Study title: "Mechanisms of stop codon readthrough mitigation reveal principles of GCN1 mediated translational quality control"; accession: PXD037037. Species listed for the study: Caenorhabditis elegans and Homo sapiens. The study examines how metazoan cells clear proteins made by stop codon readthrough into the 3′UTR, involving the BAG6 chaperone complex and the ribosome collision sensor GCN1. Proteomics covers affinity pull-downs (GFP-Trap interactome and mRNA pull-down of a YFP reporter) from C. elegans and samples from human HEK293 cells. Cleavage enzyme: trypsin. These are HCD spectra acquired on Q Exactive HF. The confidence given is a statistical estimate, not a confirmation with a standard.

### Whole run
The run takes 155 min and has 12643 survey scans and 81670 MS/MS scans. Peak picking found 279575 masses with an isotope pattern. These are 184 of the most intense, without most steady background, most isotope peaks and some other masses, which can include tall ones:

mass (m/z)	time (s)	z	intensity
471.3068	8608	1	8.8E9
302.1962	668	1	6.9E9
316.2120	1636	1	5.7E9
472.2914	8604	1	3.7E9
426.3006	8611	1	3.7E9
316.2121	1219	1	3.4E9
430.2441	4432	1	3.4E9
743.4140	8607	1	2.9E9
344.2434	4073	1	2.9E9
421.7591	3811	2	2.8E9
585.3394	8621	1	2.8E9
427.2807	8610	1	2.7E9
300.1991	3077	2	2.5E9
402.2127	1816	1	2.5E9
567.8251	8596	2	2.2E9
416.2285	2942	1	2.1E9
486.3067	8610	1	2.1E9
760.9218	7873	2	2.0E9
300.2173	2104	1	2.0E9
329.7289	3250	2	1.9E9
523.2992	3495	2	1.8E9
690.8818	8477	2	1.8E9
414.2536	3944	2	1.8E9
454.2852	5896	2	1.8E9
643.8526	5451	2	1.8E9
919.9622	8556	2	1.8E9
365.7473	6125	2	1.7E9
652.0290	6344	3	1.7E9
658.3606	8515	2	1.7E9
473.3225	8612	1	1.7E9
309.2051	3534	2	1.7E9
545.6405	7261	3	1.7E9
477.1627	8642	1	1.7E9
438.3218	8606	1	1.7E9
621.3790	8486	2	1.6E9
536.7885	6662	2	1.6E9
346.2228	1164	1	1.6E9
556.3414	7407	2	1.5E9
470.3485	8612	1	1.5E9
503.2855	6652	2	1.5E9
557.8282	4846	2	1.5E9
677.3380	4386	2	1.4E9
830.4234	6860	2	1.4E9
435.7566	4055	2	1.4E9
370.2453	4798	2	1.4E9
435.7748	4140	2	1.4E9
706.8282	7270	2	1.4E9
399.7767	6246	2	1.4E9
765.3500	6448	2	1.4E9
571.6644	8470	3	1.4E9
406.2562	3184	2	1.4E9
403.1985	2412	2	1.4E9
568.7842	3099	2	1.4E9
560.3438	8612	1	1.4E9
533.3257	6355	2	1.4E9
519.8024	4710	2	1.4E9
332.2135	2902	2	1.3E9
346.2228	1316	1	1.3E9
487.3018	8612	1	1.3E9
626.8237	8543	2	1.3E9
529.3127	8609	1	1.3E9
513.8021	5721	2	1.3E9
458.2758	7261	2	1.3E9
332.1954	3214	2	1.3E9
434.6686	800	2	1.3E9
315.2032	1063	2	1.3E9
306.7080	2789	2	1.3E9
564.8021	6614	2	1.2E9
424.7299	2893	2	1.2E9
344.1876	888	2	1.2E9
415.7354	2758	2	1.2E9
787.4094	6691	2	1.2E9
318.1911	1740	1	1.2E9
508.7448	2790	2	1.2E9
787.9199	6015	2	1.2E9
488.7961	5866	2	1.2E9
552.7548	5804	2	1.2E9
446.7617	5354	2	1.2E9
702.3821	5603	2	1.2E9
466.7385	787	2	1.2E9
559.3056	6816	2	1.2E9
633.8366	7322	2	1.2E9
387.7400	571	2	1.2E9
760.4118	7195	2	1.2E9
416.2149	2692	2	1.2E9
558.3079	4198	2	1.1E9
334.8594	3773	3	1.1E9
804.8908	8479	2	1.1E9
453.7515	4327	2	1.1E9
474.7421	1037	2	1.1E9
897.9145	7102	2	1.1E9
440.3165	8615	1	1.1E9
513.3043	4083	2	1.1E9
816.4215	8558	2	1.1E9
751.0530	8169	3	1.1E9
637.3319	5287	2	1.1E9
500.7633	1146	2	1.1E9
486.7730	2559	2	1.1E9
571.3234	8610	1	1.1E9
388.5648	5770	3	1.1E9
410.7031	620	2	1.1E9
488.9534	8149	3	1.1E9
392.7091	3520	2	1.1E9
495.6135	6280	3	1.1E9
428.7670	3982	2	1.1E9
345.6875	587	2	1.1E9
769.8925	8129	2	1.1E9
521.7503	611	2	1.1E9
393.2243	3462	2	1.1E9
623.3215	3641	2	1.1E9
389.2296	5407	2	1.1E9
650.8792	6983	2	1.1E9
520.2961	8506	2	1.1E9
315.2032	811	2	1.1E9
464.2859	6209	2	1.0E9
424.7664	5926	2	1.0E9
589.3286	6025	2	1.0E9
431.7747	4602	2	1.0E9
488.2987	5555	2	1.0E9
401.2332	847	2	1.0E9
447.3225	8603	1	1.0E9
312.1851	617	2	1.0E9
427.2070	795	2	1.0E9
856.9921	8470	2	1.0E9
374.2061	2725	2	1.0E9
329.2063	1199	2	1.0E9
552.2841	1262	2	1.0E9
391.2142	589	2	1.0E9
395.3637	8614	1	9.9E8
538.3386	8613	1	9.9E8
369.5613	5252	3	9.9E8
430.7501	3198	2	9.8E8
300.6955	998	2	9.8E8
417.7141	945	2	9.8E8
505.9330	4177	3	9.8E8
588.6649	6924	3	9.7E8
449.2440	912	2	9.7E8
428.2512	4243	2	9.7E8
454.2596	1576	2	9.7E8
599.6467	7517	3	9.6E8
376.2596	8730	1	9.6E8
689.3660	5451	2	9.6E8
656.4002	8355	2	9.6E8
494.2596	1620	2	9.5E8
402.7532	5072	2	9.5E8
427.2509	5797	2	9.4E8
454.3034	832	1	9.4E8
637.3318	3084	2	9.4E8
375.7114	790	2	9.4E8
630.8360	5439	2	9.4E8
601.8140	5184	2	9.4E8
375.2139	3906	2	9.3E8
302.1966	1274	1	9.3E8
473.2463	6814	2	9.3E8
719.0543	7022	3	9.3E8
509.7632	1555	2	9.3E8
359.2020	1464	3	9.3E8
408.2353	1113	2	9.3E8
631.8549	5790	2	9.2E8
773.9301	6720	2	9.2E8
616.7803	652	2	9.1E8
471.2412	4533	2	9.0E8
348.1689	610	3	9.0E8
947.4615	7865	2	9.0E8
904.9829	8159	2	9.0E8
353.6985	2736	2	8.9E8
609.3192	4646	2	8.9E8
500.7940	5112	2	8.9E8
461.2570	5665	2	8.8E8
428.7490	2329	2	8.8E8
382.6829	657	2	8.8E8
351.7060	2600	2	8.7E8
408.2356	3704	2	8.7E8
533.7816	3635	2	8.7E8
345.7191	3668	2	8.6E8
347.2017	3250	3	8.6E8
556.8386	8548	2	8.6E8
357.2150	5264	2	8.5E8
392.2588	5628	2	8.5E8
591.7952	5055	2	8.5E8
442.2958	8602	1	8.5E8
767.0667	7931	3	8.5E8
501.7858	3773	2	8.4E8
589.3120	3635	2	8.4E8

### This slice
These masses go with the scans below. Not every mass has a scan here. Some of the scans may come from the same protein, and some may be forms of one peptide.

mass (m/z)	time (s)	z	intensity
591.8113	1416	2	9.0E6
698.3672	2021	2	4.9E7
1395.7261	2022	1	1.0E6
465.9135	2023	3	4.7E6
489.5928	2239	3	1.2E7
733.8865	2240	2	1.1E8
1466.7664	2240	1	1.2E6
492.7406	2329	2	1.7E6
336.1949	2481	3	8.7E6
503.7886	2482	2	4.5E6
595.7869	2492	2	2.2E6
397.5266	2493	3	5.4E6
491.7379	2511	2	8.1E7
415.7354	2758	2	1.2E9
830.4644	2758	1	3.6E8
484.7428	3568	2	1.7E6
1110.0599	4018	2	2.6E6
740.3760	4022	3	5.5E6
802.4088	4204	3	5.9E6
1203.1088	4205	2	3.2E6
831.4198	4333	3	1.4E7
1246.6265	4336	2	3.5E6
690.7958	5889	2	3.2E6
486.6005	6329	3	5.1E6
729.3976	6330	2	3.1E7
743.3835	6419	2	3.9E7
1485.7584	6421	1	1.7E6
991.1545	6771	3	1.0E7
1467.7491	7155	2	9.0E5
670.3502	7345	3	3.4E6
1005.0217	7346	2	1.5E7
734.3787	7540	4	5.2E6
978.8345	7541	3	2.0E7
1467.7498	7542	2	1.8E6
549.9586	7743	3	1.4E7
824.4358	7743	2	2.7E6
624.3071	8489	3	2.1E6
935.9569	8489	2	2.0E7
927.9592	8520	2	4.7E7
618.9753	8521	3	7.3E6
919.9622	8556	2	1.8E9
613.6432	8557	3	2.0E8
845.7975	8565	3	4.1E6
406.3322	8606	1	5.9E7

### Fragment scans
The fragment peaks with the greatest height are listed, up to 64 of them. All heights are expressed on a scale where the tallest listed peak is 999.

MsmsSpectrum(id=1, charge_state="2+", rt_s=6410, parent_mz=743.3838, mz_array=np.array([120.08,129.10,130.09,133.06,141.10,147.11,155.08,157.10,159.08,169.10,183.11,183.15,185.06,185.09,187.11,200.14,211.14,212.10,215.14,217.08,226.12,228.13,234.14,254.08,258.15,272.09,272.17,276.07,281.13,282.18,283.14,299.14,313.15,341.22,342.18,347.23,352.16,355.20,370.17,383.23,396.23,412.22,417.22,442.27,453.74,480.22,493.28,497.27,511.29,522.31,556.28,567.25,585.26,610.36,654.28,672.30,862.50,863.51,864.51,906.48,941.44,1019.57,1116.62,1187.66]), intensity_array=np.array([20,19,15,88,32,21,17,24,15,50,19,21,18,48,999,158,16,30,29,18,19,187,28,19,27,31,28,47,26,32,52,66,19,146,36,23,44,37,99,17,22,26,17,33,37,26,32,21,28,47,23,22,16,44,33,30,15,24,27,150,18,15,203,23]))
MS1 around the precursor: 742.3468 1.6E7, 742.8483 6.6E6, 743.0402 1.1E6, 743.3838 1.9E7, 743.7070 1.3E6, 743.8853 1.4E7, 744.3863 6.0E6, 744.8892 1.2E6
Assignments: 187.11 y2 +PA, 258.15 y3 +A, 355.20 y4 +P, 412.22 y5 +G, 556.28 y7 +GS, 228.13 b2 +NL, 341.22 b3 +I, 442.27 b4 +T, 169.10 y2-H2O, 511.29 b5-H2O, 610.36 b6-H2O, 200.14 a2, 155.08 GP internal, 215.14 IT internal, 226.12 GPA internal, 299.14 GSGP internal, 313.15 SGPA internal
First choice: NLITSVSSGAGSGPAPA
Confidence: very strong, 99%
Source protein: Large ribosomal subunit protein P1 (rplp-1, P91913)

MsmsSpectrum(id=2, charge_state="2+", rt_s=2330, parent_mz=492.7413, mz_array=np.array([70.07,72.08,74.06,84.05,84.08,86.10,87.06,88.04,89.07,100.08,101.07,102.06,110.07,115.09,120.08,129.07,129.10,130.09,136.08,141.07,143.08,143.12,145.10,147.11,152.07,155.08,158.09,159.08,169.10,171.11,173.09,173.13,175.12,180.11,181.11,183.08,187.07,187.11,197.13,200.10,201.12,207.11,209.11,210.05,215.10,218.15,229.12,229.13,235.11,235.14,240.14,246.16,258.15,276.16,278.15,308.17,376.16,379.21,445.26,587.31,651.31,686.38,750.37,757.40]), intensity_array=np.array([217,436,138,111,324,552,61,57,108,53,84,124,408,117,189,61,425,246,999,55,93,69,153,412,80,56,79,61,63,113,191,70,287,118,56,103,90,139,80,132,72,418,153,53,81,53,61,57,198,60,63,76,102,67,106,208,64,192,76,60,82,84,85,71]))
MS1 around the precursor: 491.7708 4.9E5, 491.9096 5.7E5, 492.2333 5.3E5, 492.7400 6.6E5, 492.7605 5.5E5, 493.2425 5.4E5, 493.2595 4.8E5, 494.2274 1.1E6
Assignments: 147.11 y1 +K, 276.16 y2 +E, 651.31 y5 +EM[Oxidation]V, 750.37 y6 +V, 235.11 b2 +YA, 129.10 y1-H2O, 130.09 y1-NH3, 258.15 y2-H2O, 587.31 y5-CH4SO, 757.40 y7-CH4SO, 207.11 a2, 376.16 VEM[Oxidation] internal, 72.08 Imm-V, 84.05 Imm-E-H2O, 84.08 Imm-K-NH3, 102.06 Imm-E, 136.08 Imm-Y
First choice: YAVEM[Oxidation]VEK
Confidence: strong, 95%
Source protein: Nose resistant to fluoxetine protein 6 (nrf-6, Q09225)

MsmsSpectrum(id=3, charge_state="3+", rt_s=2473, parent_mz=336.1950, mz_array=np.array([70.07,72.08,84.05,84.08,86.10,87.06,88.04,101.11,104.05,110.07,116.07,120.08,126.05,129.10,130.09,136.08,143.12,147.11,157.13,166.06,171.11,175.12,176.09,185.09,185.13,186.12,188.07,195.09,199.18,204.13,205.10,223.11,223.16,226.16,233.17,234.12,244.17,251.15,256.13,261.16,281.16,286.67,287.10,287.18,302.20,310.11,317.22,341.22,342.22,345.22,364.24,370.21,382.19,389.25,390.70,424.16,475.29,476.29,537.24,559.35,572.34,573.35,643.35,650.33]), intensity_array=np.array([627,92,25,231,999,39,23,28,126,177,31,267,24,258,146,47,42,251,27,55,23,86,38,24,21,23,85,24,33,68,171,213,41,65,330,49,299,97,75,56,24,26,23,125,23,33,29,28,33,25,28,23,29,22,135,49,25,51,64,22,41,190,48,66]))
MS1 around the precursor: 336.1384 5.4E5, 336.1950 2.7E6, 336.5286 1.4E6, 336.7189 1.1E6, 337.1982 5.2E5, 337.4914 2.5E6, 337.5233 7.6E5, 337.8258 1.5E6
Assignments: 147.11 y1 +K, 244.17 y2 +P, 643.35 y6, 390.70 y7++ +H, 364.24 b3 +LLH, 650.33 b6 +GDN, 129.10 y1-H2O, 130.09 y1-NH3, 226.16 y2-H2O, 382.19 y7-NH3++, 199.18 a2, 195.09 HG internal, 223.16 LH-CO internal, 251.15 LH internal, 287.10 GDN internal, 310.11 HGD internal, 424.16 HGDN internal, 70.07 Imm-P, 84.08 Imm-K-NH3, 86.10 Imm-L/I, 87.06 Imm-N, 88.04 Imm-D, 101.11 Imm-K, 110.07 Imm-H
First choice: LLHGDNLPK
Confidence: very strong, 99%
Source protein: ABC transporter domain-containing protein (abcf-3, Q20306)

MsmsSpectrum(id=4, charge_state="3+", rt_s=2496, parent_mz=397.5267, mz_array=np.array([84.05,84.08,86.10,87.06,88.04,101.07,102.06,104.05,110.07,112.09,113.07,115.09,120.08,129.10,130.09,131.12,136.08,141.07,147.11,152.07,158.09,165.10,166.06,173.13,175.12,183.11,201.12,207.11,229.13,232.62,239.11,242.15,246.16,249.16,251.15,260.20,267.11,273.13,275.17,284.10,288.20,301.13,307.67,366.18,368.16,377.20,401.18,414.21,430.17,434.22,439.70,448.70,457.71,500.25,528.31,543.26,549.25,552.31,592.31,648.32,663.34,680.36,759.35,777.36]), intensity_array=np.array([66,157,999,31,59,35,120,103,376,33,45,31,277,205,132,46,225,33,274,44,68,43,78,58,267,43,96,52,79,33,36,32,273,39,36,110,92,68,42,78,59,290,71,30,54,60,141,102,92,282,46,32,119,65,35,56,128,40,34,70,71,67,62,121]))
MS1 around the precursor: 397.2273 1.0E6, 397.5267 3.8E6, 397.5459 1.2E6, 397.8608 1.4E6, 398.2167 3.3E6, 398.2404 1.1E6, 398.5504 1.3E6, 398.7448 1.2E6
Assignments: 175.12 y1 +R, 246.16 y2 +A, 377.20 y3 +M, 434.22 y4 +G, 549.25 y5 +D, 648.32 y6 +V, 777.36 y7 +E, 457.71 y8++ +H, 414.21 b3 +LYH, 543.26 b4 +E, 158.09 y1-NH3, 229.13 y2-NH3, 759.35 y7-H2O, 448.70 y8-H2O++, 249.16 a2, 239.11 HE-CO internal, 267.11 HE internal, 273.13 YH-CO internal, 301.13 YH internal, 366.18 HEV internal, 430.17 YHE internal, 84.05 Imm-E-H2O, 86.10 Imm-L/I, 88.04 Imm-D, 102.06 Imm-E, 104.05 Imm-M, 110.07 Imm-H, 112.09 Imm-R-NH3, 136.08 Imm-Y
First choice: LYHEVDGMAR
Confidence: very strong, 99%
Source protein: Lipoamide acyltransferase component of branched-chain alpha-keto acid dehydrogenase complex, mitochondrial (dbt-1, Q23571)

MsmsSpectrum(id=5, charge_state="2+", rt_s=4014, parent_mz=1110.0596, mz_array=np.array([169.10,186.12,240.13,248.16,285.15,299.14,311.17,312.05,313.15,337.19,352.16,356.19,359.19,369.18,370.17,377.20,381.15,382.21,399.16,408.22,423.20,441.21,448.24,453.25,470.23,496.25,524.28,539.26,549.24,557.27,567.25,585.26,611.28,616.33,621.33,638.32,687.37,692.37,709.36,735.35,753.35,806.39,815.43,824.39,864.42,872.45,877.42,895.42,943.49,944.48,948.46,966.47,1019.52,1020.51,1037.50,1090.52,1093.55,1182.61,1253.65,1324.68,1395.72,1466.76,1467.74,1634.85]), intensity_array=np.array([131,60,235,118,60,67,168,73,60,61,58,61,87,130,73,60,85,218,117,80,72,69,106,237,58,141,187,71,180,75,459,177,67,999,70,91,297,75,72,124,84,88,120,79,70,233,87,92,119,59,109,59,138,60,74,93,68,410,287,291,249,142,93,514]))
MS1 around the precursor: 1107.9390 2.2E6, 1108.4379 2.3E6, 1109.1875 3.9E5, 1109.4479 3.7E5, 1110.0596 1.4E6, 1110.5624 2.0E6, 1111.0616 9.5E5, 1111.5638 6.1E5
Assignments: 248.16 y2 +TK, 377.20 y3 +E, 448.24 y4 +A, 616.33 y6 +PA, 687.37 y7 +A, 815.43 y9 +GA, 872.45 y10 +G, 943.49 y11 +A, 1182.61 y14 +APA, 1253.65 y15 +A, 1324.68 y16 +A, 1395.72 y17 +A, 1466.76 y18 +A, 1634.85 y20 +PA, 585.26 b8, 753.35 b10 +PA, 824.39 b11 +A, 895.42 b12 +A, 966.47 b13 +A, 1037.50 b14 +A, 359.19 y3-H2O, 399.16 b6-H2O, 567.25 b8-H2O, 735.35 b10-H2O, 806.39 b11-H2O, 877.42 b12-H2O, 948.46 b13-H2O, 1090.52 b15-H2O, 557.27 a8, 169.10 PA internal, 240.13 APA internal, 285.15 AAAA internal, 299.14 GSGP internal, 311.17 APAA internal, 313.15 SGPA internal, 337.19 PAPA internal, 369.18 PAAE internal, 382.21 PAAAA internal, 408.22 PAPAA internal, 453.25 PAAAAA internal, 470.23 PAAET internal
First choice: SGAGSGPAPAAAAAAPAAGGAAPAAETK
Confidence: very strong, 99%
Source protein: Large ribosomal subunit protein P1 (rplp-1, P91913)

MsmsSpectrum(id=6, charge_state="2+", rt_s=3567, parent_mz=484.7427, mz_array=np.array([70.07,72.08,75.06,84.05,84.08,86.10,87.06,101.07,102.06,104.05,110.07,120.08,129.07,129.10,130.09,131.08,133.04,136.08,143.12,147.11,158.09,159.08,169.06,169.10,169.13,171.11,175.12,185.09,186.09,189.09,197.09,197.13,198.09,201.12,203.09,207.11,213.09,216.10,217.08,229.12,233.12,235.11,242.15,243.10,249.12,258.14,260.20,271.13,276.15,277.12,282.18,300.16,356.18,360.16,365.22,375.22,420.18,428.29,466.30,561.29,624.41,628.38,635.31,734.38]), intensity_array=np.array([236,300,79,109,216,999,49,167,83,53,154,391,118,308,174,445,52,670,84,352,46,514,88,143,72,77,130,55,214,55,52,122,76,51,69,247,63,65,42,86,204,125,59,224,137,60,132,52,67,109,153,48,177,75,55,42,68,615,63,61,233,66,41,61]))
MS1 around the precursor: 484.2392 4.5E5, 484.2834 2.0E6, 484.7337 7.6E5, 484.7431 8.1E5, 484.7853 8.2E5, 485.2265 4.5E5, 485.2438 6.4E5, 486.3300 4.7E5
Relative to scan 2, this peptide measures about 16.00 Da lighter. Shared peaks include scan 2's b2, y1 and y2. Moved by the same mass: scan 2's y5 to 635.31, y6 to 734.38.
Assignments: 147.11 y1 +K, 276.15 y2 +E, 375.22 y3 +V, 635.31 y5 +EM, 734.38 y6 +V, 235.11 b2 +YA, 129.10 y1-H2O, 130.09 y1-NH3, 258.14 y2-H2O, 207.11 a2, 300.16 AVE internal, 360.16 VEM internal, 72.08 Imm-V, 84.05 Imm-E-H2O, 84.08 Imm-K-NH3, 102.06 Imm-E, 104.05 Imm-M, 136.08 Imm-Y
First choice: YAVEMVEK
Confidence: very strong, 99%
Source protein: Nose resistant to fluoxetine protein 6 (nrf-6, Q09225)

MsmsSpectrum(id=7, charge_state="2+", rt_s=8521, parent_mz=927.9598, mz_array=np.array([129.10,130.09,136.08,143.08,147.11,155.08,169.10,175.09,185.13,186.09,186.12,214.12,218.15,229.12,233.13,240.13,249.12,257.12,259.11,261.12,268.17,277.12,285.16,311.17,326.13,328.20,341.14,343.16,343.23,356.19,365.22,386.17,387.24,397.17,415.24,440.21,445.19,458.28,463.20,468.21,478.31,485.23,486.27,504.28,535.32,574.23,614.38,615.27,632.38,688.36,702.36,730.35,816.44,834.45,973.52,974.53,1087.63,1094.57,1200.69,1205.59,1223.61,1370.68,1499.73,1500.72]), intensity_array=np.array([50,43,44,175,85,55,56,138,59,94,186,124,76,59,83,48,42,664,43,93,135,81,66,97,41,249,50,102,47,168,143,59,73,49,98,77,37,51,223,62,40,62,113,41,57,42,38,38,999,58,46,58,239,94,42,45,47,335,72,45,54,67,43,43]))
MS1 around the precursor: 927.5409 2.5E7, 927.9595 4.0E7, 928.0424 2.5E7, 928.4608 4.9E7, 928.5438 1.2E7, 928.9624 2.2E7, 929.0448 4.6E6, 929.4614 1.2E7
Assignments: 147.11 y1 +K, 218.15 y2 +A, 365.22 y3 +F, 478.31 y4 +L, 535.32 y5 +G, 632.38 y6 +P, 834.45 y7 +W[Oxidation], 1094.57 y9 +PY, 1223.61 y10 +E, 1370.68 y11 +F, 1499.73 y12 +E, 143.08 b2 +AA, 257.12 b3 +N, 356.19 b4 +V, 485.23 b5 +E, 129.10 y1-H2O, 130.09 y1-NH3, 1205.59 y10-H2O, 468.21 b5-NH3, 615.27 b6-NH3, 328.20 a4, 155.08 PG internal, 186.09 AN internal, 186.12 NV-CO internal, 214.12 NV internal, 229.12 VE internal, 233.13 PY-CO internal, 249.12 EF-CO internal, 259.11 EF-H2O internal, 261.12 PY internal, 268.17 PGL internal, 277.12 EF internal, 285.16 ANV internal, 343.16 NVE internal, 415.24 PGLF internal, 463.20 PYW[Oxidation] internal, 486.27 PGLFA internal, 730.35 PYW[Oxidation]PGL internal, 136.08 Imm-Y, 1500.72 y12 isotope
First choice: AANVEFEPYW[Oxidation]PGLFAK
Confidence: strong, 90%
Source protein: Large ribosomal subunit protein P1 (rplp-1, P91913)

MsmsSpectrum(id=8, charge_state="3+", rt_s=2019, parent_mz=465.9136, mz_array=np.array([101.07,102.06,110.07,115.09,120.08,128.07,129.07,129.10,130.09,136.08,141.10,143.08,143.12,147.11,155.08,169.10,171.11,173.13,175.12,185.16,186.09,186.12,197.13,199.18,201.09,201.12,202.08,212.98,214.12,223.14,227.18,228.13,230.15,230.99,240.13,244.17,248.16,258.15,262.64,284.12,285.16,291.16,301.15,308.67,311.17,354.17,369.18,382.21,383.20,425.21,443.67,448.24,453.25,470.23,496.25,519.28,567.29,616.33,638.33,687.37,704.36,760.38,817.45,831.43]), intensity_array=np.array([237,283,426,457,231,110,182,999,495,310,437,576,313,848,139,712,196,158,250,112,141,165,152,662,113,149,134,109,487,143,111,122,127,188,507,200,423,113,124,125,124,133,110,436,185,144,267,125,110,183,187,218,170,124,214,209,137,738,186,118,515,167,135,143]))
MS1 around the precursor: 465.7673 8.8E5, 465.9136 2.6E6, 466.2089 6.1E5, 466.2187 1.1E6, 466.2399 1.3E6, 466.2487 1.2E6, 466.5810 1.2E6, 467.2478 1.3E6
Relative to scan 5, the neutral mass is about 823.39 Da lighter. Shared peaks include that scan's y2, y4, y6 and y7. Shifted by that mass: scan 5's b13 to 143.08 (b2 here), b14 to 214.12 (b3 here).
Assignments: 147.11 y1 +K, 248.16 y2 +T, 448.24 y4 +AE, 519.28 y5 +A, 616.33 y6 +P, 308.67 y6++, 687.37 y7 +A, 143.08 b2 +AA, 214.12 b3 +A, 285.16 b4 +A, 382.21 b5 +P, 453.25 b6 +A, 638.33 b9 +AGG, 129.10 y1-H2O, 130.09 y1-NH3, 230.15 y2-H2O, 115.09 a2, 186.12 a3, 186.09 AGG internal, 240.13 AAP internal, 311.17 AAAP internal, 369.18 PAAE internal, 425.21 PAAGGA internal, 102.06 Imm-E
First choice: AAAAPAAGGAAPAAETK
Confidence: very strong, 99%
Source protein: Large ribosomal subunit protein P1 (rplp-1, P91913)

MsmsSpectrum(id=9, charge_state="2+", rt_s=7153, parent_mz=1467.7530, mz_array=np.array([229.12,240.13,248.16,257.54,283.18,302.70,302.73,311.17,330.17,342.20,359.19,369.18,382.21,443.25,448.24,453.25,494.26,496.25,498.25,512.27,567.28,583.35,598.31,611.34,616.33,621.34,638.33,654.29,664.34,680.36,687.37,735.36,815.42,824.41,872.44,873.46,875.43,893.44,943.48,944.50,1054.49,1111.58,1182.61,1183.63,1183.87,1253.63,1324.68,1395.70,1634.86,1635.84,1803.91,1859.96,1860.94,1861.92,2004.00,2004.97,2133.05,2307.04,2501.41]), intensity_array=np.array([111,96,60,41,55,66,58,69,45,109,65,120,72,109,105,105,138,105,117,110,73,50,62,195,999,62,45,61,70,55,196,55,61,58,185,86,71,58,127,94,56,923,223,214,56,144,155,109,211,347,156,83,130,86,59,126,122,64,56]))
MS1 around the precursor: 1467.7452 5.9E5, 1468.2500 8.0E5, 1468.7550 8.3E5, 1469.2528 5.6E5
Relative to scan 5, this peptide measures about 715.39 Da heavier. Shared peaks include that scan's y9, y10, y11, y14, y15, y16, y17 and y20.
Assignments: 248.16 y2 +TK, 448.24 y4 +AE, 616.33 y6 +PA, 687.37 y7 +A, 815.42 y9 +GA, 872.44 y10 +G, 943.48 y11 +A, 1111.58 y13 +PA, 1182.61 y14 +A, 1253.63 y15 +A, 1324.68 y16 +A, 1395.70 y17 +A, 1634.86 y20 +PAA, 1859.96 y23 +GPA, 2004.00 y25 +GS, 229.12 b2 +N[Deamidated]L, 342.20 b3 +I, 443.25 b4 +T, 359.19 y3-H2O, 598.31 y6-H2O, 893.44 y22-NH3++, 512.27 b5-H2O, 611.34 b6-H2O, 240.13 APA internal, 311.17 APAA internal, 369.18 PAAE internal, 382.21 PAAAA internal, 453.25 PAAAAA internal, 1860.94 y23 isotope
First choice: N[Deamidated]LITSVSSGAGSGPAPAAAAAAPAAGGAAPAAETK
Confidence: strong, 95%
Source protein: Large ribosomal subunit protein P1 (rplp-1, P91913)

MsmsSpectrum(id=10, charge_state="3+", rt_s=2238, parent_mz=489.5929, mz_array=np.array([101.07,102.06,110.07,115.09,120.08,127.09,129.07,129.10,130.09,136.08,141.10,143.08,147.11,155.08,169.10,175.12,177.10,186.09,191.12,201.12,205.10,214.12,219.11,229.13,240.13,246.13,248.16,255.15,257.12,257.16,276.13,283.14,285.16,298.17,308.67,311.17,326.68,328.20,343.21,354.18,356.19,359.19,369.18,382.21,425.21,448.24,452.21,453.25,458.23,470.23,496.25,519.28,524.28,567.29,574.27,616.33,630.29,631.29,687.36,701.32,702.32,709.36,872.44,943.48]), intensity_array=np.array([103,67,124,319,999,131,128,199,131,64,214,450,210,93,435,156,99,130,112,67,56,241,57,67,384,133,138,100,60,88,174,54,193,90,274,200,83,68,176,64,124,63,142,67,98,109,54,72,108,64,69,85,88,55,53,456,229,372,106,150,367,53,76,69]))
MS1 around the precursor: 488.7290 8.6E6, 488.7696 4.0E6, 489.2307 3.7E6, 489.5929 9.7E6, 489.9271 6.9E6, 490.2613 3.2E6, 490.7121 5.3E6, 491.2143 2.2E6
Compared with scan 8, the neutral mass is about 71.04 Da heavier. The peaks in common include scan 8's b4, y1, y2, y4, y5, y6, y6++ and y7. Moved by the same mass: scan 8's b5 to 453.25 (b6 here), b6 to 524.28 (b7 here), b9 to 709.36 (b10 here).
Assignments: 147.11 y1 +K, 248.16 y2 +T, 448.24 y4 +AE, 519.28 y5 +A, 616.33 y6 +P, 308.67 y6++, 687.36 y7 +A, 943.48 y11, 143.08 b2 +AA, 214.12 b3 +A, 285.16 b4 +A, 356.19 b5 +A, 453.25 b6 +P, 524.28 b7 +A, 709.36 b10 +AGG, 129.10 y1-H2O, 130.09 y1-NH3, 359.19 y3-H2O, 115.09 a2, 257.16 a4, 328.20 a5, 186.09 AGG internal, 240.13 AAP internal, 257.12 AAGG internal, 311.17 AAAP internal, 354.18 PAAGG internal, 369.18 PAAE internal, 425.21 PAAGGA internal, 470.23 PAAET internal, 102.06 Imm-E
First choice: AAAAAPAAGGAAPAAETK
Confidence: very strong, 99%
Source protein: Large ribosomal subunit protein P1 (rplp-1, P91913)

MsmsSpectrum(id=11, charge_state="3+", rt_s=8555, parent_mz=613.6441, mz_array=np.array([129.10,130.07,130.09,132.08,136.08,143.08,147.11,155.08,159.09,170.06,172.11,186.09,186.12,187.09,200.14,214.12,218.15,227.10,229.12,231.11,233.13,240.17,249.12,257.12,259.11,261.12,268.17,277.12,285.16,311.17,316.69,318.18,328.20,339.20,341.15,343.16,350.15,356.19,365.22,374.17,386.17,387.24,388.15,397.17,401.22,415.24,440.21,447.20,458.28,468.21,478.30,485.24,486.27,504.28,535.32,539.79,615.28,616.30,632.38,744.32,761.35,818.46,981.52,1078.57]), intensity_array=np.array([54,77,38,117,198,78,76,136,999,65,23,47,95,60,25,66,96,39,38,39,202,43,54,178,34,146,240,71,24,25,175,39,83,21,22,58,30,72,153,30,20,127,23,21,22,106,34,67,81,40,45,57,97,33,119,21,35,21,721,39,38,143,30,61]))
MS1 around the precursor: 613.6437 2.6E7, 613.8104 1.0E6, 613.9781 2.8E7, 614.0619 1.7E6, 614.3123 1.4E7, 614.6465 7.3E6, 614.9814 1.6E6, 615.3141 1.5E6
Relative to scan 7, this peptide measures about 15.99 Da lighter. Recurring here: scan 7's b4, b5, y1, y2, y3, y4, y5 and y6. Shifted by that mass: that scan's y7 to 818.46, y9 to 1078.57.
Assignments: 147.11 y1 +K, 218.15 y2 +A, 365.22 y3 +F, 478.30 y4 +L, 535.32 y5 +G, 268.17 y5++, 632.38 y6 +P, 316.69 y6++, 818.46 y7 +W, 981.52 y8 +Y, 1078.57 y9 +P, 539.79 y9++, 143.08 b2 +AA, 257.12 b3 +N, 356.19 b4 +V, 485.24 b5 +E, 761.35 b7 +FE, 129.10 y1-H2O, 130.09 y1-NH3, 200.14 y2-H2O, 401.22 y7-NH3++, 468.21 b5-NH3, 615.28 b6-NH3, 744.32 b7-NH3, 328.20 a4, 155.08 PG internal, 186.09 AN internal, 186.12 NV-CO internal, 214.12 NV internal, 227.10 EP internal, 229.12 VE internal, 233.13 PY-CO internal, 249.12 EF-CO internal, 259.11 EF-H2O internal, 261.12 PY internal, 277.12 EF internal, 285.16 ANV internal, 318.18 GLF internal, 343.16 NVE internal, 350.15 YW internal, 374.17 FEP internal, 415.24 PGLF internal, 447.20 PYW internal, 486.27 PGLFA internal, 136.08 Imm-Y, 159.09 Imm-W
First choice: AANVEFEPYWPGLFAK
Confidence: very strong, 99%
Source protein: Large ribosomal subunit protein P1 (rplp-1, P91913)

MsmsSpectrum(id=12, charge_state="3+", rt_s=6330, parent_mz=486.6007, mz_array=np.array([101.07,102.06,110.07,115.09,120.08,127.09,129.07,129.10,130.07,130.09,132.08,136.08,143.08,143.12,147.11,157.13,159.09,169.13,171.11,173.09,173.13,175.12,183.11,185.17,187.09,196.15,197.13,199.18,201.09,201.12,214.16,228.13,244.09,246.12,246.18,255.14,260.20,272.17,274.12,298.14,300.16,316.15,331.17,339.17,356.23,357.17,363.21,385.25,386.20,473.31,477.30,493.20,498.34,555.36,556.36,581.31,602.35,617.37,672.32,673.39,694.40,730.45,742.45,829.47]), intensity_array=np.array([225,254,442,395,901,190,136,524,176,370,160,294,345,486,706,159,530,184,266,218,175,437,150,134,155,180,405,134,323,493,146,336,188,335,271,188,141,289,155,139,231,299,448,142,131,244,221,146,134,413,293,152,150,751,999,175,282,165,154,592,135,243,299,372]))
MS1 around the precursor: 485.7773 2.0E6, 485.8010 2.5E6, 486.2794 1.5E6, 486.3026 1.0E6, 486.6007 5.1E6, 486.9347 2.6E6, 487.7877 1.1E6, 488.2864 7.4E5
Assignments: 147.11 y1 +K, 246.18 y2 +V, 473.31 y4 +VQ, 602.35 y5 +E, 673.39 y6 +A, 201.12 b2 +LS, 316.15 b3 +D, 672.32 b7, 129.10 y1-H2O, 130.09 y1-NH3, 356.23 y3-H2O, 183.11 b2-H2O, 298.14 b3-H2O, 173.13 a2, 244.09 GEG internal, 300.16 IGE internal, 101.07 Imm-Q, 102.06 Imm-E
First choice: LSDIGEGIAEVQVK
Confidence: very strong, 99%
Source protein: Lipoamide acyltransferase component of branched-chain alpha-keto acid dehydrogenase complex, mitochondrial (dbt-1, Q23571)

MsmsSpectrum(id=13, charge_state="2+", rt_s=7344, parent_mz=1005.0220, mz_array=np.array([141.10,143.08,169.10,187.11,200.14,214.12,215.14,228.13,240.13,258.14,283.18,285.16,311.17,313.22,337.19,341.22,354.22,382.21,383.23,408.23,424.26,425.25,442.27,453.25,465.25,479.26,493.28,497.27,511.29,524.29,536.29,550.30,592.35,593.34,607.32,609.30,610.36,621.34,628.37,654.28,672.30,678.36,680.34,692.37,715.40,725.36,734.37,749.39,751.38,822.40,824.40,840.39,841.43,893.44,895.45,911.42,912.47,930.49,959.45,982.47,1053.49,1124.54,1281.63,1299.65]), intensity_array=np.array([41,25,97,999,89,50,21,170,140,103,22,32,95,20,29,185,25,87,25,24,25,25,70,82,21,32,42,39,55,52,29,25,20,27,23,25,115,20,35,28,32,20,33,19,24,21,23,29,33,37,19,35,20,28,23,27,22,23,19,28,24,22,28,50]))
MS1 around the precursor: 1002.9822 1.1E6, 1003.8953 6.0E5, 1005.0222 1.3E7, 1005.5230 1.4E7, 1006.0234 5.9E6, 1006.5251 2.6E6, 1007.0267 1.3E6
Relative to scan 1, the neutral mass is about 523.28 Da heavier. Recurring here: that scan's b2, b3, b4, y2 and y3.
Assignments: 187.11 y2 +PA, 258.14 y3 +A, 228.13 b2 +NL, 341.22 b3 +I, 442.27 b4 +T, 628.37 b6 +SV, 715.40 b7 +S, 930.49 b10 +SGA, 1299.65 b15, 169.10 y2-H2O, 240.13 y3-H2O, 311.17 y4-H2O, 424.26 b4-H2O, 511.29 b5-H2O, 610.36 b6-H2O, 912.47 b10-H2O, 200.14 a2, 313.22 a3, 143.08 AA internal, 214.12 AAA internal, 215.14 IT internal, 285.16 AAAA internal, 337.19 PAPA internal, 382.21 PAAAA internal, 453.25 PAAAAA internal, 479.26 PAPAAA internal
First choice: NLITSVSSGAGSGPAPAAAAAAPA
Confidence: strong, 90%
Source protein: Large ribosomal subunit protein P1 (rplp-1, P91913)

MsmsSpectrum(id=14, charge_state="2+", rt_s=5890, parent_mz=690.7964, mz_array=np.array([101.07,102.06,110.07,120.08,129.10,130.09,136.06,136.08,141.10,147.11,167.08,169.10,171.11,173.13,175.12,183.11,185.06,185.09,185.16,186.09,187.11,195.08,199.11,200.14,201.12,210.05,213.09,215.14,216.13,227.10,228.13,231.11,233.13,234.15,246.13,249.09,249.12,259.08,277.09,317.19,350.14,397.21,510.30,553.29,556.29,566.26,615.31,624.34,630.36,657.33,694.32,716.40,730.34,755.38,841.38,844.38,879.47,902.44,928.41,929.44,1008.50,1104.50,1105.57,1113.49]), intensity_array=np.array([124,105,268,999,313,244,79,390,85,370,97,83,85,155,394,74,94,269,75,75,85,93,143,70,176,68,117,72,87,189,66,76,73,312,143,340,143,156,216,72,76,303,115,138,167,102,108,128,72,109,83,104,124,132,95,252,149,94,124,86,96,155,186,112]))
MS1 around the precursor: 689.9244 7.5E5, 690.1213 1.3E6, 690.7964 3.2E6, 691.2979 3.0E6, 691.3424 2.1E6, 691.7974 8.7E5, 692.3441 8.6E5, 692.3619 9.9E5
Assignments: 147.11 y1 +K, 234.15 y2 +S, 397.21 y3 +Y, 510.30 y4 +L, 624.34 y5 +N, 755.38 y6 +M, 902.44 y7 +F, 1104.50 y9 +SD, 277.09 b2 +M[Oxidation]E, 129.10 y1-H2O, 130.09 y1-NH3, 216.13 y2-H2O, 213.09 b2-CH4SO, 259.08 b2-H2O, 249.09 a2, 350.14 SDF internal, 102.06 Imm-E, 120.08 Imm-F, 136.08 Imm-Y
First choice: M[Oxidation]ESDFMNLYSK
Confidence: very strong, 99%
Source protein: Phospholipase A2 (CELE_F35C11.5, Q20022)

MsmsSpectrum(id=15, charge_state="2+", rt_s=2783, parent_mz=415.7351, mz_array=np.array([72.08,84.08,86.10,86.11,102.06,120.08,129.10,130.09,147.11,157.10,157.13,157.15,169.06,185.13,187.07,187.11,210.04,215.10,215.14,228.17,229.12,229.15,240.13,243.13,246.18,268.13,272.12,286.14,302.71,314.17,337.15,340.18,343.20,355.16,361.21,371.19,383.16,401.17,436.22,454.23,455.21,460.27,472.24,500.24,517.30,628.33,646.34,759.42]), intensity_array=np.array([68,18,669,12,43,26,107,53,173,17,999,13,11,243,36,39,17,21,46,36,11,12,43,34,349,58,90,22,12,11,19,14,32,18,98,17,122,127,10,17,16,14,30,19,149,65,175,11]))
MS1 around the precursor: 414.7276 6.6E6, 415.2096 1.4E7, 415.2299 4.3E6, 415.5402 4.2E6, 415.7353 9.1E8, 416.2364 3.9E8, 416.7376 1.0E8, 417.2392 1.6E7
Assignments: 147.11 y1 +K, 246.18 y2 +V, 361.21 y3 +D, 460.27 y4 +V, 517.30 y5 +G, 646.34 y6 +E, 759.42 y7 +L, 185.13 b2 +AL, 314.17 b3 +E, 371.19 b4 +G, 129.10 y1-H2O, 130.09 y1-NH3, 228.17 y2-H2O, 229.15 y2-NH3, 343.20 y3-H2O, 628.33 y6-H2O, 157.13 a2, 157.10 GV internal, 169.06 EG-H2O internal, 187.07 EG internal, 187.11 VD-CO internal, 215.10 VD internal, 215.14 LE-CO internal, 243.13 LE internal, 268.13 EGV-H2O internal, 272.12 GVD internal, 286.14 EGV internal, 401.17 EGVD internal, 72.08 Imm-V, 84.08 Imm-K-NH3, 86.10 Imm-L/I, 102.06 Imm-E
First choice: ALEGVDVK
Confidence: very strong, 99%
Source protein: Large ribosomal subunit protein P1 (rplp-1, P91913)

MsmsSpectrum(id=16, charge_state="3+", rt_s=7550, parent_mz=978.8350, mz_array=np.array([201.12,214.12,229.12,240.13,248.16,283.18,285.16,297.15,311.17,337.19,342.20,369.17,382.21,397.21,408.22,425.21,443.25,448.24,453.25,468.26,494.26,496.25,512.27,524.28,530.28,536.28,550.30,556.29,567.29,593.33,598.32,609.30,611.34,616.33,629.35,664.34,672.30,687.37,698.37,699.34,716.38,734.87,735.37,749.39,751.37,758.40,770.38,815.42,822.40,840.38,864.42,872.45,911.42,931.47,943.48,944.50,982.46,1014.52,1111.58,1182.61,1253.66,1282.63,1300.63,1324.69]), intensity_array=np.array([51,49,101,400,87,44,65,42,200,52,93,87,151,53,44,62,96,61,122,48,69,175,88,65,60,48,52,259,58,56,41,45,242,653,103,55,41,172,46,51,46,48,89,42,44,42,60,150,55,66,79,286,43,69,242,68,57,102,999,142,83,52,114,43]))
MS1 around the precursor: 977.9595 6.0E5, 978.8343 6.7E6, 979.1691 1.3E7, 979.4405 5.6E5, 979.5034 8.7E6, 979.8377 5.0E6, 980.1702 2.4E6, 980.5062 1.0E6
The same neutral mass as scan 9, in a different charge state, but 7 min later. The peaks in common include scan 9's y7, y9, y10, y11, y13, y14, y15 and y16.
Assignments: 248.16 y2 +TK, 448.24 y4 +AE, 616.33 y6 +PA, 687.37 y7 +A, 758.40 y8 +A, 815.42 y9 +G, 872.45 y10 +G, 943.48 y11 +A, 1014.52 y12 +A, 1111.58 y13 +P, 556.29 y13++, 1182.61 y14 +A, 1253.66 y15 +A, 1324.69 y16 +A, 698.37 y17++ +A, 229.12 b2 +N[Deamidated]L, 342.20 b3 +I, 443.25 b4 +T, 530.28 b5 +S, 629.35 b6 +V, 716.38 b7 +S, 931.47 b10 +SGA, 1300.63 b15, 598.32 y6-H2O, 512.27 b5-H2O, 611.34 b6-H2O, 1282.63 b15-H2O, 201.12 a2, 214.12 AAA internal, 240.13 APA internal, 285.16 AAAA internal, 297.15 PAAG internal, 311.17 APAA internal, 337.19 PAPA internal, 369.17 PAAE internal, 382.21 PAAAA internal, 408.22 PAPAA internal, 425.21 PAAGGA internal, 453.25 PAAAAA internal
First choice: N[Deamidated]LITSVSSGAGSGPAPAAAAAAPAAGGAAPAAETK
Confidence: very strong, 98%
Source protein: Large ribosomal subunit protein P1 (rplp-1, P91913)

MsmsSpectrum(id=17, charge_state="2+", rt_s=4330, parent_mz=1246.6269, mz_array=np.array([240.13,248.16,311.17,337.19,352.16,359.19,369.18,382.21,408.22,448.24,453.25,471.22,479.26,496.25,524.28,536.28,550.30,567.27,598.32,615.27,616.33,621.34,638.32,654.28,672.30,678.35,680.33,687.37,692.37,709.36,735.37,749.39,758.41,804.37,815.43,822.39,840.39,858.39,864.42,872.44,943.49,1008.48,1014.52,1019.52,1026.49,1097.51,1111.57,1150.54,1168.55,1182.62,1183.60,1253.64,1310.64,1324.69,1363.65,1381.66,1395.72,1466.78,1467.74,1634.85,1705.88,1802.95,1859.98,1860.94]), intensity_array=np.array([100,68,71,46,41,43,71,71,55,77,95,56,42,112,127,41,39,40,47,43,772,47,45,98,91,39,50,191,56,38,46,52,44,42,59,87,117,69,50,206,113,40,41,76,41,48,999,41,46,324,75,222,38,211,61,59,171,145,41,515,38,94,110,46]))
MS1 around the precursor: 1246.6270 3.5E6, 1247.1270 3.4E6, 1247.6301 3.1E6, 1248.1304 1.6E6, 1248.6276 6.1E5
Relative to scan 5, the neutral mass is about 273.13 Da heavier. Recurring here: that scan's y10, y11, y14, y15, y16, y17, y18 and y20. Moved by the same mass: scan 5's b8 to 858.39 (b11 here), b10 to 1026.49 (b13 here), b11 to 1097.51 (b14 here), b12 to 1168.55 (b15 here), b14 to 1310.64 (b17 here).
Assignments: 248.16 y2 +TK, 448.24 y4 +AE, 616.33 y6 +PA, 687.37 y7 +A, 758.41 y8 +A, 815.43 y9 +G, 872.44 y10 +G, 943.49 y11 +A, 1014.52 y12 +A, 1111.57 y13 +P, 1182.62 y14 +A, 1253.64 y15 +A, 1324.69 y16 +A, 1395.72 y17 +A, 1466.78 y18 +A, 1634.85 y20 +PA, 1705.88 y21 +A, 1802.95 y22 +P, 1859.98 y23 +G, 858.39 b11, 1026.49 b13 +PA, 1097.51 b14 +A, 1168.55 b15 +A, 1310.64 b17 +AA, 1381.66 b18 +A, 359.19 y3-H2O, 598.32 y6-H2O, 471.22 b6-H2O, 615.27 b8-H2O, 672.30 b9-H2O, 840.39 b11-H2O, 1008.48 b13-H2O, 1150.54 b15-H2O, 1363.65 b18-H2O, 240.13 APA internal, 311.17 APAA internal, 337.19 PAPA internal, 369.18 PAAE internal, 382.21 PAAAA internal, 408.22 PAPAA internal, 479.26 PAPAAA internal
First choice: SVSSGAGSGPAPAAAAAAPAAGGAAPAAETK
Confidence: very strong, 99%
Source protein: Large ribosomal subunit protein P1 (rplp-1, P91913)

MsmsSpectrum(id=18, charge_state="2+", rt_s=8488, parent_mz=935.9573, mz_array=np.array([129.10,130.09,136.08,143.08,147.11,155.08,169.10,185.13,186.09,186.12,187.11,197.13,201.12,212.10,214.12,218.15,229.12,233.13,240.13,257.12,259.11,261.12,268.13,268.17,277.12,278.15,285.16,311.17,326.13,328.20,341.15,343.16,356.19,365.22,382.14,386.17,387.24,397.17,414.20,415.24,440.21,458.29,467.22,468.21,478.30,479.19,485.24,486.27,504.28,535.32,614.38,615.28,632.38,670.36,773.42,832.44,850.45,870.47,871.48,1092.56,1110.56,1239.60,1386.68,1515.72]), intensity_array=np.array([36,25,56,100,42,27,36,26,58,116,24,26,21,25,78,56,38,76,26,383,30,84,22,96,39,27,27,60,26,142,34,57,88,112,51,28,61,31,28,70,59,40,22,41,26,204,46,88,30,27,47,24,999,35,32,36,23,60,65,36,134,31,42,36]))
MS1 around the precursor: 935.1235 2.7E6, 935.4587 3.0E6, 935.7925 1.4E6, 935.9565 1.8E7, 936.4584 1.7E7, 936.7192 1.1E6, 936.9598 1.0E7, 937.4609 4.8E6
Against scan 11, the neutral mass is about 31.99 Da heavier. Shared peaks include that scan's b4, b5, y1, y2, y3, y4, y5 and y6. Shifted by that mass: scan 11's y7 to 850.45, y9 to 1110.56.
Assignments: 147.11 y1 +K, 218.15 y2 +A, 365.22 y3 +F, 478.30 y4 +L, 535.32 y5 +G, 632.38 y6 +P, 850.45 y7 +W[Dioxidation], 1110.56 y9 +PY, 1239.60 y10 +E, 1386.68 y11 +F, 1515.72 y12 +E, 143.08 b2 +AA, 257.12 b3 +N, 356.19 b4 +V, 485.24 b5 +E, 129.10 y1-H2O, 130.09 y1-NH3, 201.12 y2-NH3, 467.22 b5-H2O, 468.21 b5-NH3, 615.28 b6-NH3, 328.20 a4, 155.08 PG internal, 186.09 AN internal, 186.12 NV-CO internal, 214.12 NV internal, 229.12 VE internal, 233.13 PY-CO internal, 259.11 EF-H2O internal, 261.12 PY internal, 268.17 PGL internal, 277.12 EF internal, 285.16 ANV internal, 343.16 NVE internal, 382.14 YW[Dioxidation] internal, 414.20 ANVE internal, 415.24 PGLF internal, 479.19 PYW[Dioxidation] internal, 486.27 PGLFA internal, 136.08 Imm-Y
First choice: AANVEFEPYW[Dioxidation]PGLFAK
Confidence: strong, 90%
Source protein: Large ribosomal subunit protein P1 (rplp-1, P91913)

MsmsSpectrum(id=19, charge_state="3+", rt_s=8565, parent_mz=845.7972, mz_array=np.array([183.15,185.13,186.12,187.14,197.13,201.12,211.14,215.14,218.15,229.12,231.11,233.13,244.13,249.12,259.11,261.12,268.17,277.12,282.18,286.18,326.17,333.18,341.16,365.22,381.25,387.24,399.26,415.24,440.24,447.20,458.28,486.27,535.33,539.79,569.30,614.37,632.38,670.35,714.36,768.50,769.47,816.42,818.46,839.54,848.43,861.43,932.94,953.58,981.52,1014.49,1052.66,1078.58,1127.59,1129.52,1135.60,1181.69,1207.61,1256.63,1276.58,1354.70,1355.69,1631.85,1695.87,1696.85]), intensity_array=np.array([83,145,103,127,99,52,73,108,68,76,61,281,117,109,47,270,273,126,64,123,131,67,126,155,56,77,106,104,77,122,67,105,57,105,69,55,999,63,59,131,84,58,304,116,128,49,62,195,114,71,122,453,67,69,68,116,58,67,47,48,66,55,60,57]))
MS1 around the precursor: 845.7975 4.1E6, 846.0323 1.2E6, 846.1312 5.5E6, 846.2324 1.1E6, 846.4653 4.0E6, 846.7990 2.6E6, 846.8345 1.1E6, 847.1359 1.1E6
Against scan 11, this peptide measures about 696.46 Da heavier. Recurring here: that scan's y3, y5, y5++, y6, y7, y8, y9 and y9++. Moved by the same mass: that scan's b2 to 839.54 (b8 here), b3 to 953.58 (b9 here), b4 to 1052.66 (b10 here), b5 to 1181.69 (b11 here).
Assignments: 218.15 y2 +AK, 365.22 y3 +F, 535.33 y5 +GL, 268.17 y5++, 632.38 y6 +P, 818.46 y7 +W, 981.52 y8 +Y, 1078.58 y9 +P, 539.79 y9++, 1207.61 y10 +E, 1354.70 y11 +F, 1696.85 y14 +NVE, 185.13 b2 +IA, 286.18 b3 +T, 399.26 b4 +L, 768.50 b7 +LK[Carbamidomethyl]A, 839.54 b8 +A, 953.58 b9 +N, 1052.66 b10 +V, 1181.69 b11 +E, 201.12 y2-NH3, 381.25 b4-H2O, 187.14 TL-CO internal, 197.13 TL-H2O internal, 215.14 TL internal, 229.12 VE internal, 233.13 PY-CO internal, 249.12 EF-CO internal, 259.11 EF-H2O internal, 261.12 PY internal, 277.12 EF internal, 415.24 PGLF internal, 447.20 PYW internal, 486.27 PGLFA internal, 714.36 PYWPGL internal
First choice: IATLLK[Carbamidomethyl]AANVEFEPYWPGLFAK
Confidence: moderate, 70%
Source protein: Large ribosomal subunit protein P1 (rplp-1, P91913), if the peptide is right

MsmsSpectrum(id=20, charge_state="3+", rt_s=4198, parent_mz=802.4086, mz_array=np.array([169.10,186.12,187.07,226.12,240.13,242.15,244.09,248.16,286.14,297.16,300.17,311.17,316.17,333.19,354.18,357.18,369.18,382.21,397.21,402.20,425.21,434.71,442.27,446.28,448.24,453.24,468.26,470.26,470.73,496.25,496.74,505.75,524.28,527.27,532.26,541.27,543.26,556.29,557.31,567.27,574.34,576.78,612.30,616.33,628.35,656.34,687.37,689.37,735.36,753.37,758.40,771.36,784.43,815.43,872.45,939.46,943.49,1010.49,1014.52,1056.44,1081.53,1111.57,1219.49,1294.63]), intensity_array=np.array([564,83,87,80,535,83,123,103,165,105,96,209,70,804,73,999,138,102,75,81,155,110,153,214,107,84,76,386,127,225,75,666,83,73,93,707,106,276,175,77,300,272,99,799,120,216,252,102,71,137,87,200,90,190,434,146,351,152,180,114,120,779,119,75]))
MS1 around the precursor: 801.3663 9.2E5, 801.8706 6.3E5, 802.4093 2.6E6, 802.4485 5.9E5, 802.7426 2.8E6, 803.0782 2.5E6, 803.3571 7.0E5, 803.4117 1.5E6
Against scan 17, the neutral mass is about 87.04 Da lighter. The peaks in common include that scan's y6, y7, y8, y9, y10, y11, y12 and y13. Shifted by that mass: scan 17's b11 to 771.36 (b10 here), b13 to 939.46 (b12 here), b14 to 1010.49 (b13 here), b15 to 1081.53 (b14 here), b18 to 1294.63 (b17 here).
Assignments: 248.16 y2 +TK, 448.24 y4 +AE, 616.33 y6 +PA, 687.37 y7 +A, 758.40 y8 +A, 815.43 y9 +G, 872.45 y10 +G, 943.49 y11 +A, 1014.52 y12 +A, 1111.57 y13 +P, 556.29 y13++, 402.20 b5, 771.36 b10, 939.46 b12 +PA, 1010.49 b13 +A, 1081.53 b14 +A, 1294.63 b17 +AAA, 689.37 y17-H2O++, 169.10 b2-H2O, 226.12 GPA internal, 240.13 APA internal, 297.16 PAAG internal, 311.17 APAA internal, 354.18 PAAGG internal, 369.18 PAAE internal, 382.21 PAAAA internal, 425.21 PAAGGA internal
First choice: VSSGAGSGPAPAAAAAAPAAGGAAPAAETK
Confidence: very strong, 99%
Source protein: Large ribosomal subunit protein P1 (rplp-1, P91913)

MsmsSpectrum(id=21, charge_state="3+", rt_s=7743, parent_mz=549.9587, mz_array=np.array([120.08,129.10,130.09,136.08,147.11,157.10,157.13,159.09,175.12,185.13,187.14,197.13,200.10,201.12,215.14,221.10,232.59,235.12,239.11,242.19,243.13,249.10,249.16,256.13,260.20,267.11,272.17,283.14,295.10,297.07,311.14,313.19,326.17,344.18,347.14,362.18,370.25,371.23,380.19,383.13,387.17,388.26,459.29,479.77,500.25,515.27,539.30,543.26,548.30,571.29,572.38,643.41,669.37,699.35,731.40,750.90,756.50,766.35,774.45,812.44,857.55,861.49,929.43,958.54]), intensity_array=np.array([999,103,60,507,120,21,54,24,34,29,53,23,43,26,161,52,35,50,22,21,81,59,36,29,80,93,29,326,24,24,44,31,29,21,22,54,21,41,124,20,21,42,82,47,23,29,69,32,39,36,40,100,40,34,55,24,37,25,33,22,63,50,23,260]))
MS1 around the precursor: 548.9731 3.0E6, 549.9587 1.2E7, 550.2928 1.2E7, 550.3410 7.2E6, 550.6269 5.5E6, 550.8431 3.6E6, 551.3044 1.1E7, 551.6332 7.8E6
Assignments: 147.11 y1 +K, 260.20 y2 +L, 388.26 y3 +Q, 459.29 y4 +A, 572.38 y5 +L, 774.45 y7 +AM, 861.49 y8 +S, 958.54 y9 +P, 479.77 y9++, 548.30 y10++ +H, 669.37 y12++ +LE, 750.90 y13++ +Y, 311.14 b2 +FY, 129.10 y1-H2O, 130.09 y1-NH3, 242.19 y2-H2O, 370.25 y3-H2O, 371.23 y3-NH3, 539.30 y10-H2O++, 283.14 a2, 157.13 LA-CO internal, 185.13 LA internal, 200.10 AQ internal, 215.14 LE-CO internal, 235.12 HP internal, 239.11 EH-CO internal, 243.13 LE internal, 249.10 EH-H2O internal, 256.13 PSA internal, 267.11 EH internal, 313.19 LAQ internal, 362.18 LEH-H2O internal, 380.19 LEH internal, 500.25 PSAML internal, 543.26 YLEH internal, 571.29 PSAMLA internal, 120.08 Imm-F, 136.08 Imm-Y
First choice: FYLEHPSAMLAQLK
Confidence: very strong, 98%
Source protein: Lipoamide acyltransferase component of branched-chain alpha-keto acid dehydrogenase complex, mitochondrial (dbt-1, Q23571)

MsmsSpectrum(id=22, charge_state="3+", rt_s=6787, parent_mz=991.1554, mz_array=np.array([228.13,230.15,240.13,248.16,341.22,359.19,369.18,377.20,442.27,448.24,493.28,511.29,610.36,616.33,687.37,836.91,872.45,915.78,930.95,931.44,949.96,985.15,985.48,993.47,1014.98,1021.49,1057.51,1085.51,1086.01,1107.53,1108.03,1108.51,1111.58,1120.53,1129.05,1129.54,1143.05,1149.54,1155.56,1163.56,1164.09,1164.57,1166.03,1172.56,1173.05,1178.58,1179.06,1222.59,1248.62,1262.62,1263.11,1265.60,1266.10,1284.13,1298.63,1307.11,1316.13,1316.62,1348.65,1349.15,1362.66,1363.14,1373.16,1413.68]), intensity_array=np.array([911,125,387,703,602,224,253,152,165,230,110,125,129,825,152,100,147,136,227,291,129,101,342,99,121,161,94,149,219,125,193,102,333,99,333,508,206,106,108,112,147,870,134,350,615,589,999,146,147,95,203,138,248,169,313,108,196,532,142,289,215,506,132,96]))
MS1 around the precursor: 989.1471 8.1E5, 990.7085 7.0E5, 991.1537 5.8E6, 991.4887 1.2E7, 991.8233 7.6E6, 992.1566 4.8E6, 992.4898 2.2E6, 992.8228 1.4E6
Assignments: no assignments
First choice: unassigned

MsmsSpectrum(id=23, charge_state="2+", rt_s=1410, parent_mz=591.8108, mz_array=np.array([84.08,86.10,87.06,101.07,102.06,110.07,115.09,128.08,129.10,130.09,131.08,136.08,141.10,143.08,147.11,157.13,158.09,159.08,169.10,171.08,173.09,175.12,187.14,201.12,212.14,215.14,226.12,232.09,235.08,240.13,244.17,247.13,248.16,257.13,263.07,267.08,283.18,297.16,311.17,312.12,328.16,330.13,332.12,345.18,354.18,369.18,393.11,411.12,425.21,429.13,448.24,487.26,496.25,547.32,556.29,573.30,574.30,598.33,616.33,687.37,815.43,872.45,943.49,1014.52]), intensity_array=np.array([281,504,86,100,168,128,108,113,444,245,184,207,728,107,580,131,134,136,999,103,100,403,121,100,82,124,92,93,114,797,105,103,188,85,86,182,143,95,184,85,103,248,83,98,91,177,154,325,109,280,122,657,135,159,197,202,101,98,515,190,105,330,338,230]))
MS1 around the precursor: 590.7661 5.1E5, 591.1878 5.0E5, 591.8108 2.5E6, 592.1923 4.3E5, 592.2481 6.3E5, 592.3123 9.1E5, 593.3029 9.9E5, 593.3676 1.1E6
Against scan 8, the neutral mass is about 213.11 Da lighter. The peaks in common include that scan's y1, y2, y4, y6 and y7. Moved by the same mass: that scan's b5 to 169.10 (b2 here), b6 to 240.13 (b3 here), b9 to 425.21 (b6 here).
Assignments: 147.11 y1 +K, 248.16 y2 +T, 448.24 y4 +AE, 616.33 y6 +PA, 687.37 y7 +A, 815.43 y9 +GA, 872.45 y10 +G, 943.49 y11 +A, 1014.52 y12 +A, 556.29 y13++ +P, 169.10 b2 +AP, 240.13 b3 +A, 311.17 b4 +A, 425.21 b6 +GG, 496.25 b7 +A, 129.10 y1-H2O, 130.09 y1-NH3, 598.33 y6-H2O, 141.10 a2, 212.14 a3, 283.18 a4, 115.09 AA-CO internal, 143.08 AA internal, 257.13 AAGG internal, 297.16 PAAG internal, 354.18 PAAGG internal, 369.18 PAAE internal, 84.08 Imm-K-NH3, 102.06 Imm-E
First choice: APAAGGAAPAAETK
Confidence: very strong, 99%
Source protein: Large ribosomal subunit protein P1 (rplp-1, P91913)

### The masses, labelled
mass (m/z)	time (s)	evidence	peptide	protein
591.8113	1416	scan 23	APAAGGAAPAAETK	rplp-1
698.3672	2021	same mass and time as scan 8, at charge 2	AAAAPAAGGAAPAAETK	rplp-1
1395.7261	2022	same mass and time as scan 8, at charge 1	AAAAPAAGGAAPAAETK	rplp-1
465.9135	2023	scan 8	AAAAPAAGGAAPAAETK	rplp-1
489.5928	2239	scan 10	AAAAAPAAGGAAPAAETK	rplp-1
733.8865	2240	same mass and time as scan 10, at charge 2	AAAAAPAAGGAAPAAETK	rplp-1
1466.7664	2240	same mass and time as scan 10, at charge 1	AAAAAPAAGGAAPAAETK	rplp-1
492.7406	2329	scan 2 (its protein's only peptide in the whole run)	YAVEM[Oxidation]VEK	nrf-6 (rests on one peptide)
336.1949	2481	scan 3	LLHGDNLPK	abcf-3
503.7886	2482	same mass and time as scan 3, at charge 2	LLHGDNLPK	abcf-3
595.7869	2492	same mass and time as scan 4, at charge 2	LYHEVDGMAR	dbt-1
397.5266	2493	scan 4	LYHEVDGMAR	dbt-1
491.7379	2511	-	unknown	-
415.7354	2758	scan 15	ALEGVDVK	rplp-1
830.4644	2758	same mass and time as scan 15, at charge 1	ALEGVDVK	rplp-1
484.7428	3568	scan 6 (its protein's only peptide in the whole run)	YAVEMVEK	nrf-6 (rests on one peptide)
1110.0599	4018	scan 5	SGAGSGPAPAAAAAAPAAGGAAPAAETK	rplp-1
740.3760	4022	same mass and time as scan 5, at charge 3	SGAGSGPAPAAAAAAPAAGGAAPAAETK	rplp-1
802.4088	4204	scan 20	VSSGAGSGPAPAAAAAAPAAGGAAPAAETK	rplp-1
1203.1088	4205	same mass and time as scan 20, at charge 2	VSSGAGSGPAPAAAAAAPAAGGAAPAAETK	rplp-1
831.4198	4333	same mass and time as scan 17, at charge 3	SVSSGAGSGPAPAAAAAAPAAGGAAPAAETK	rplp-1
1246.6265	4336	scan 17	SVSSGAGSGPAPAAAAAAPAAGGAAPAAETK	rplp-1
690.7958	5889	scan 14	M[Oxidation]ESDFMNLYSK	Phospholipase A2 (Q20022)
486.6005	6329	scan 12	LSDIGEGIAEVQVK	dbt-1
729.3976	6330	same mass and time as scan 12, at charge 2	LSDIGEGIAEVQVK	dbt-1
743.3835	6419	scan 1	NLITSVSSGAGSGPAPA	rplp-1
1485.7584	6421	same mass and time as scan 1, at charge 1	NLITSVSSGAGSGPAPA	rplp-1
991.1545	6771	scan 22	unknown	-
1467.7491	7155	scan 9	N[Deamidated]LITSVSSGAGSGPAPAAAAAAPAAGGAAPAAETK	rplp-1
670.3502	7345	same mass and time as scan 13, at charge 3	NLITSVSSGAGSGPAPAAAAAAPA	rplp-1
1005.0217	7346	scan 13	NLITSVSSGAGSGPAPAAAAAAPA	rplp-1
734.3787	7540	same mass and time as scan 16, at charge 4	N[Deamidated]LITSVSSGAGSGPAPAAAAAAPAAGGAAPAAETK	rplp-1
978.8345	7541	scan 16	N[Deamidated]LITSVSSGAGSGPAPAAAAAAPAAGGAAPAAETK	rplp-1
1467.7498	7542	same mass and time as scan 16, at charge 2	N[Deamidated]LITSVSSGAGSGPAPAAAAAAPAAGGAAPAAETK	rplp-1
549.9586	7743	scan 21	FYLEHPSAMLAQLK	dbt-1
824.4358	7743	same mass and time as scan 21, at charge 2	FYLEHPSAMLAQLK	dbt-1
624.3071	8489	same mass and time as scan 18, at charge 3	AANVEFEPYW[Dioxidation]PGLFAK	rplp-1
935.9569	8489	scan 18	AANVEFEPYW[Dioxidation]PGLFAK	rplp-1
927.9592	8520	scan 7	AANVEFEPYW[Oxidation]PGLFAK	rplp-1
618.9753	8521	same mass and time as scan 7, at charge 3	AANVEFEPYW[Oxidation]PGLFAK	rplp-1
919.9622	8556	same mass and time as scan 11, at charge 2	AANVEFEPYWPGLFAK	rplp-1
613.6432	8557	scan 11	AANVEFEPYWPGLFAK	rplp-1
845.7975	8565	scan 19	IATLLK[Carbamidomethyl]AANVEFEPYWPGLFAK (uncertain)	rplp-1, if the peptide is right
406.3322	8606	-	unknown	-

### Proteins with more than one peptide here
- Scans 1, 5, 7, 8, 9, 10, 11, 13, 15, 16, 17, 18, 20 and 23: 11 peptides of Large ribosomal subunit protein P1 (rplp-1, P91913). These scans cover residues 34-92 of its 111 residues. Scan 19 may belong here too.
- Scans 4, 12 and 21: 3 peptides of Lipoamide acyltransferase component of branched-chain alpha-keto acid dehydrogenase complex, mitochondrial (dbt-1, Q23571). These scans cover residues 35-48, 87-96 and 435-448 of its 448 residues.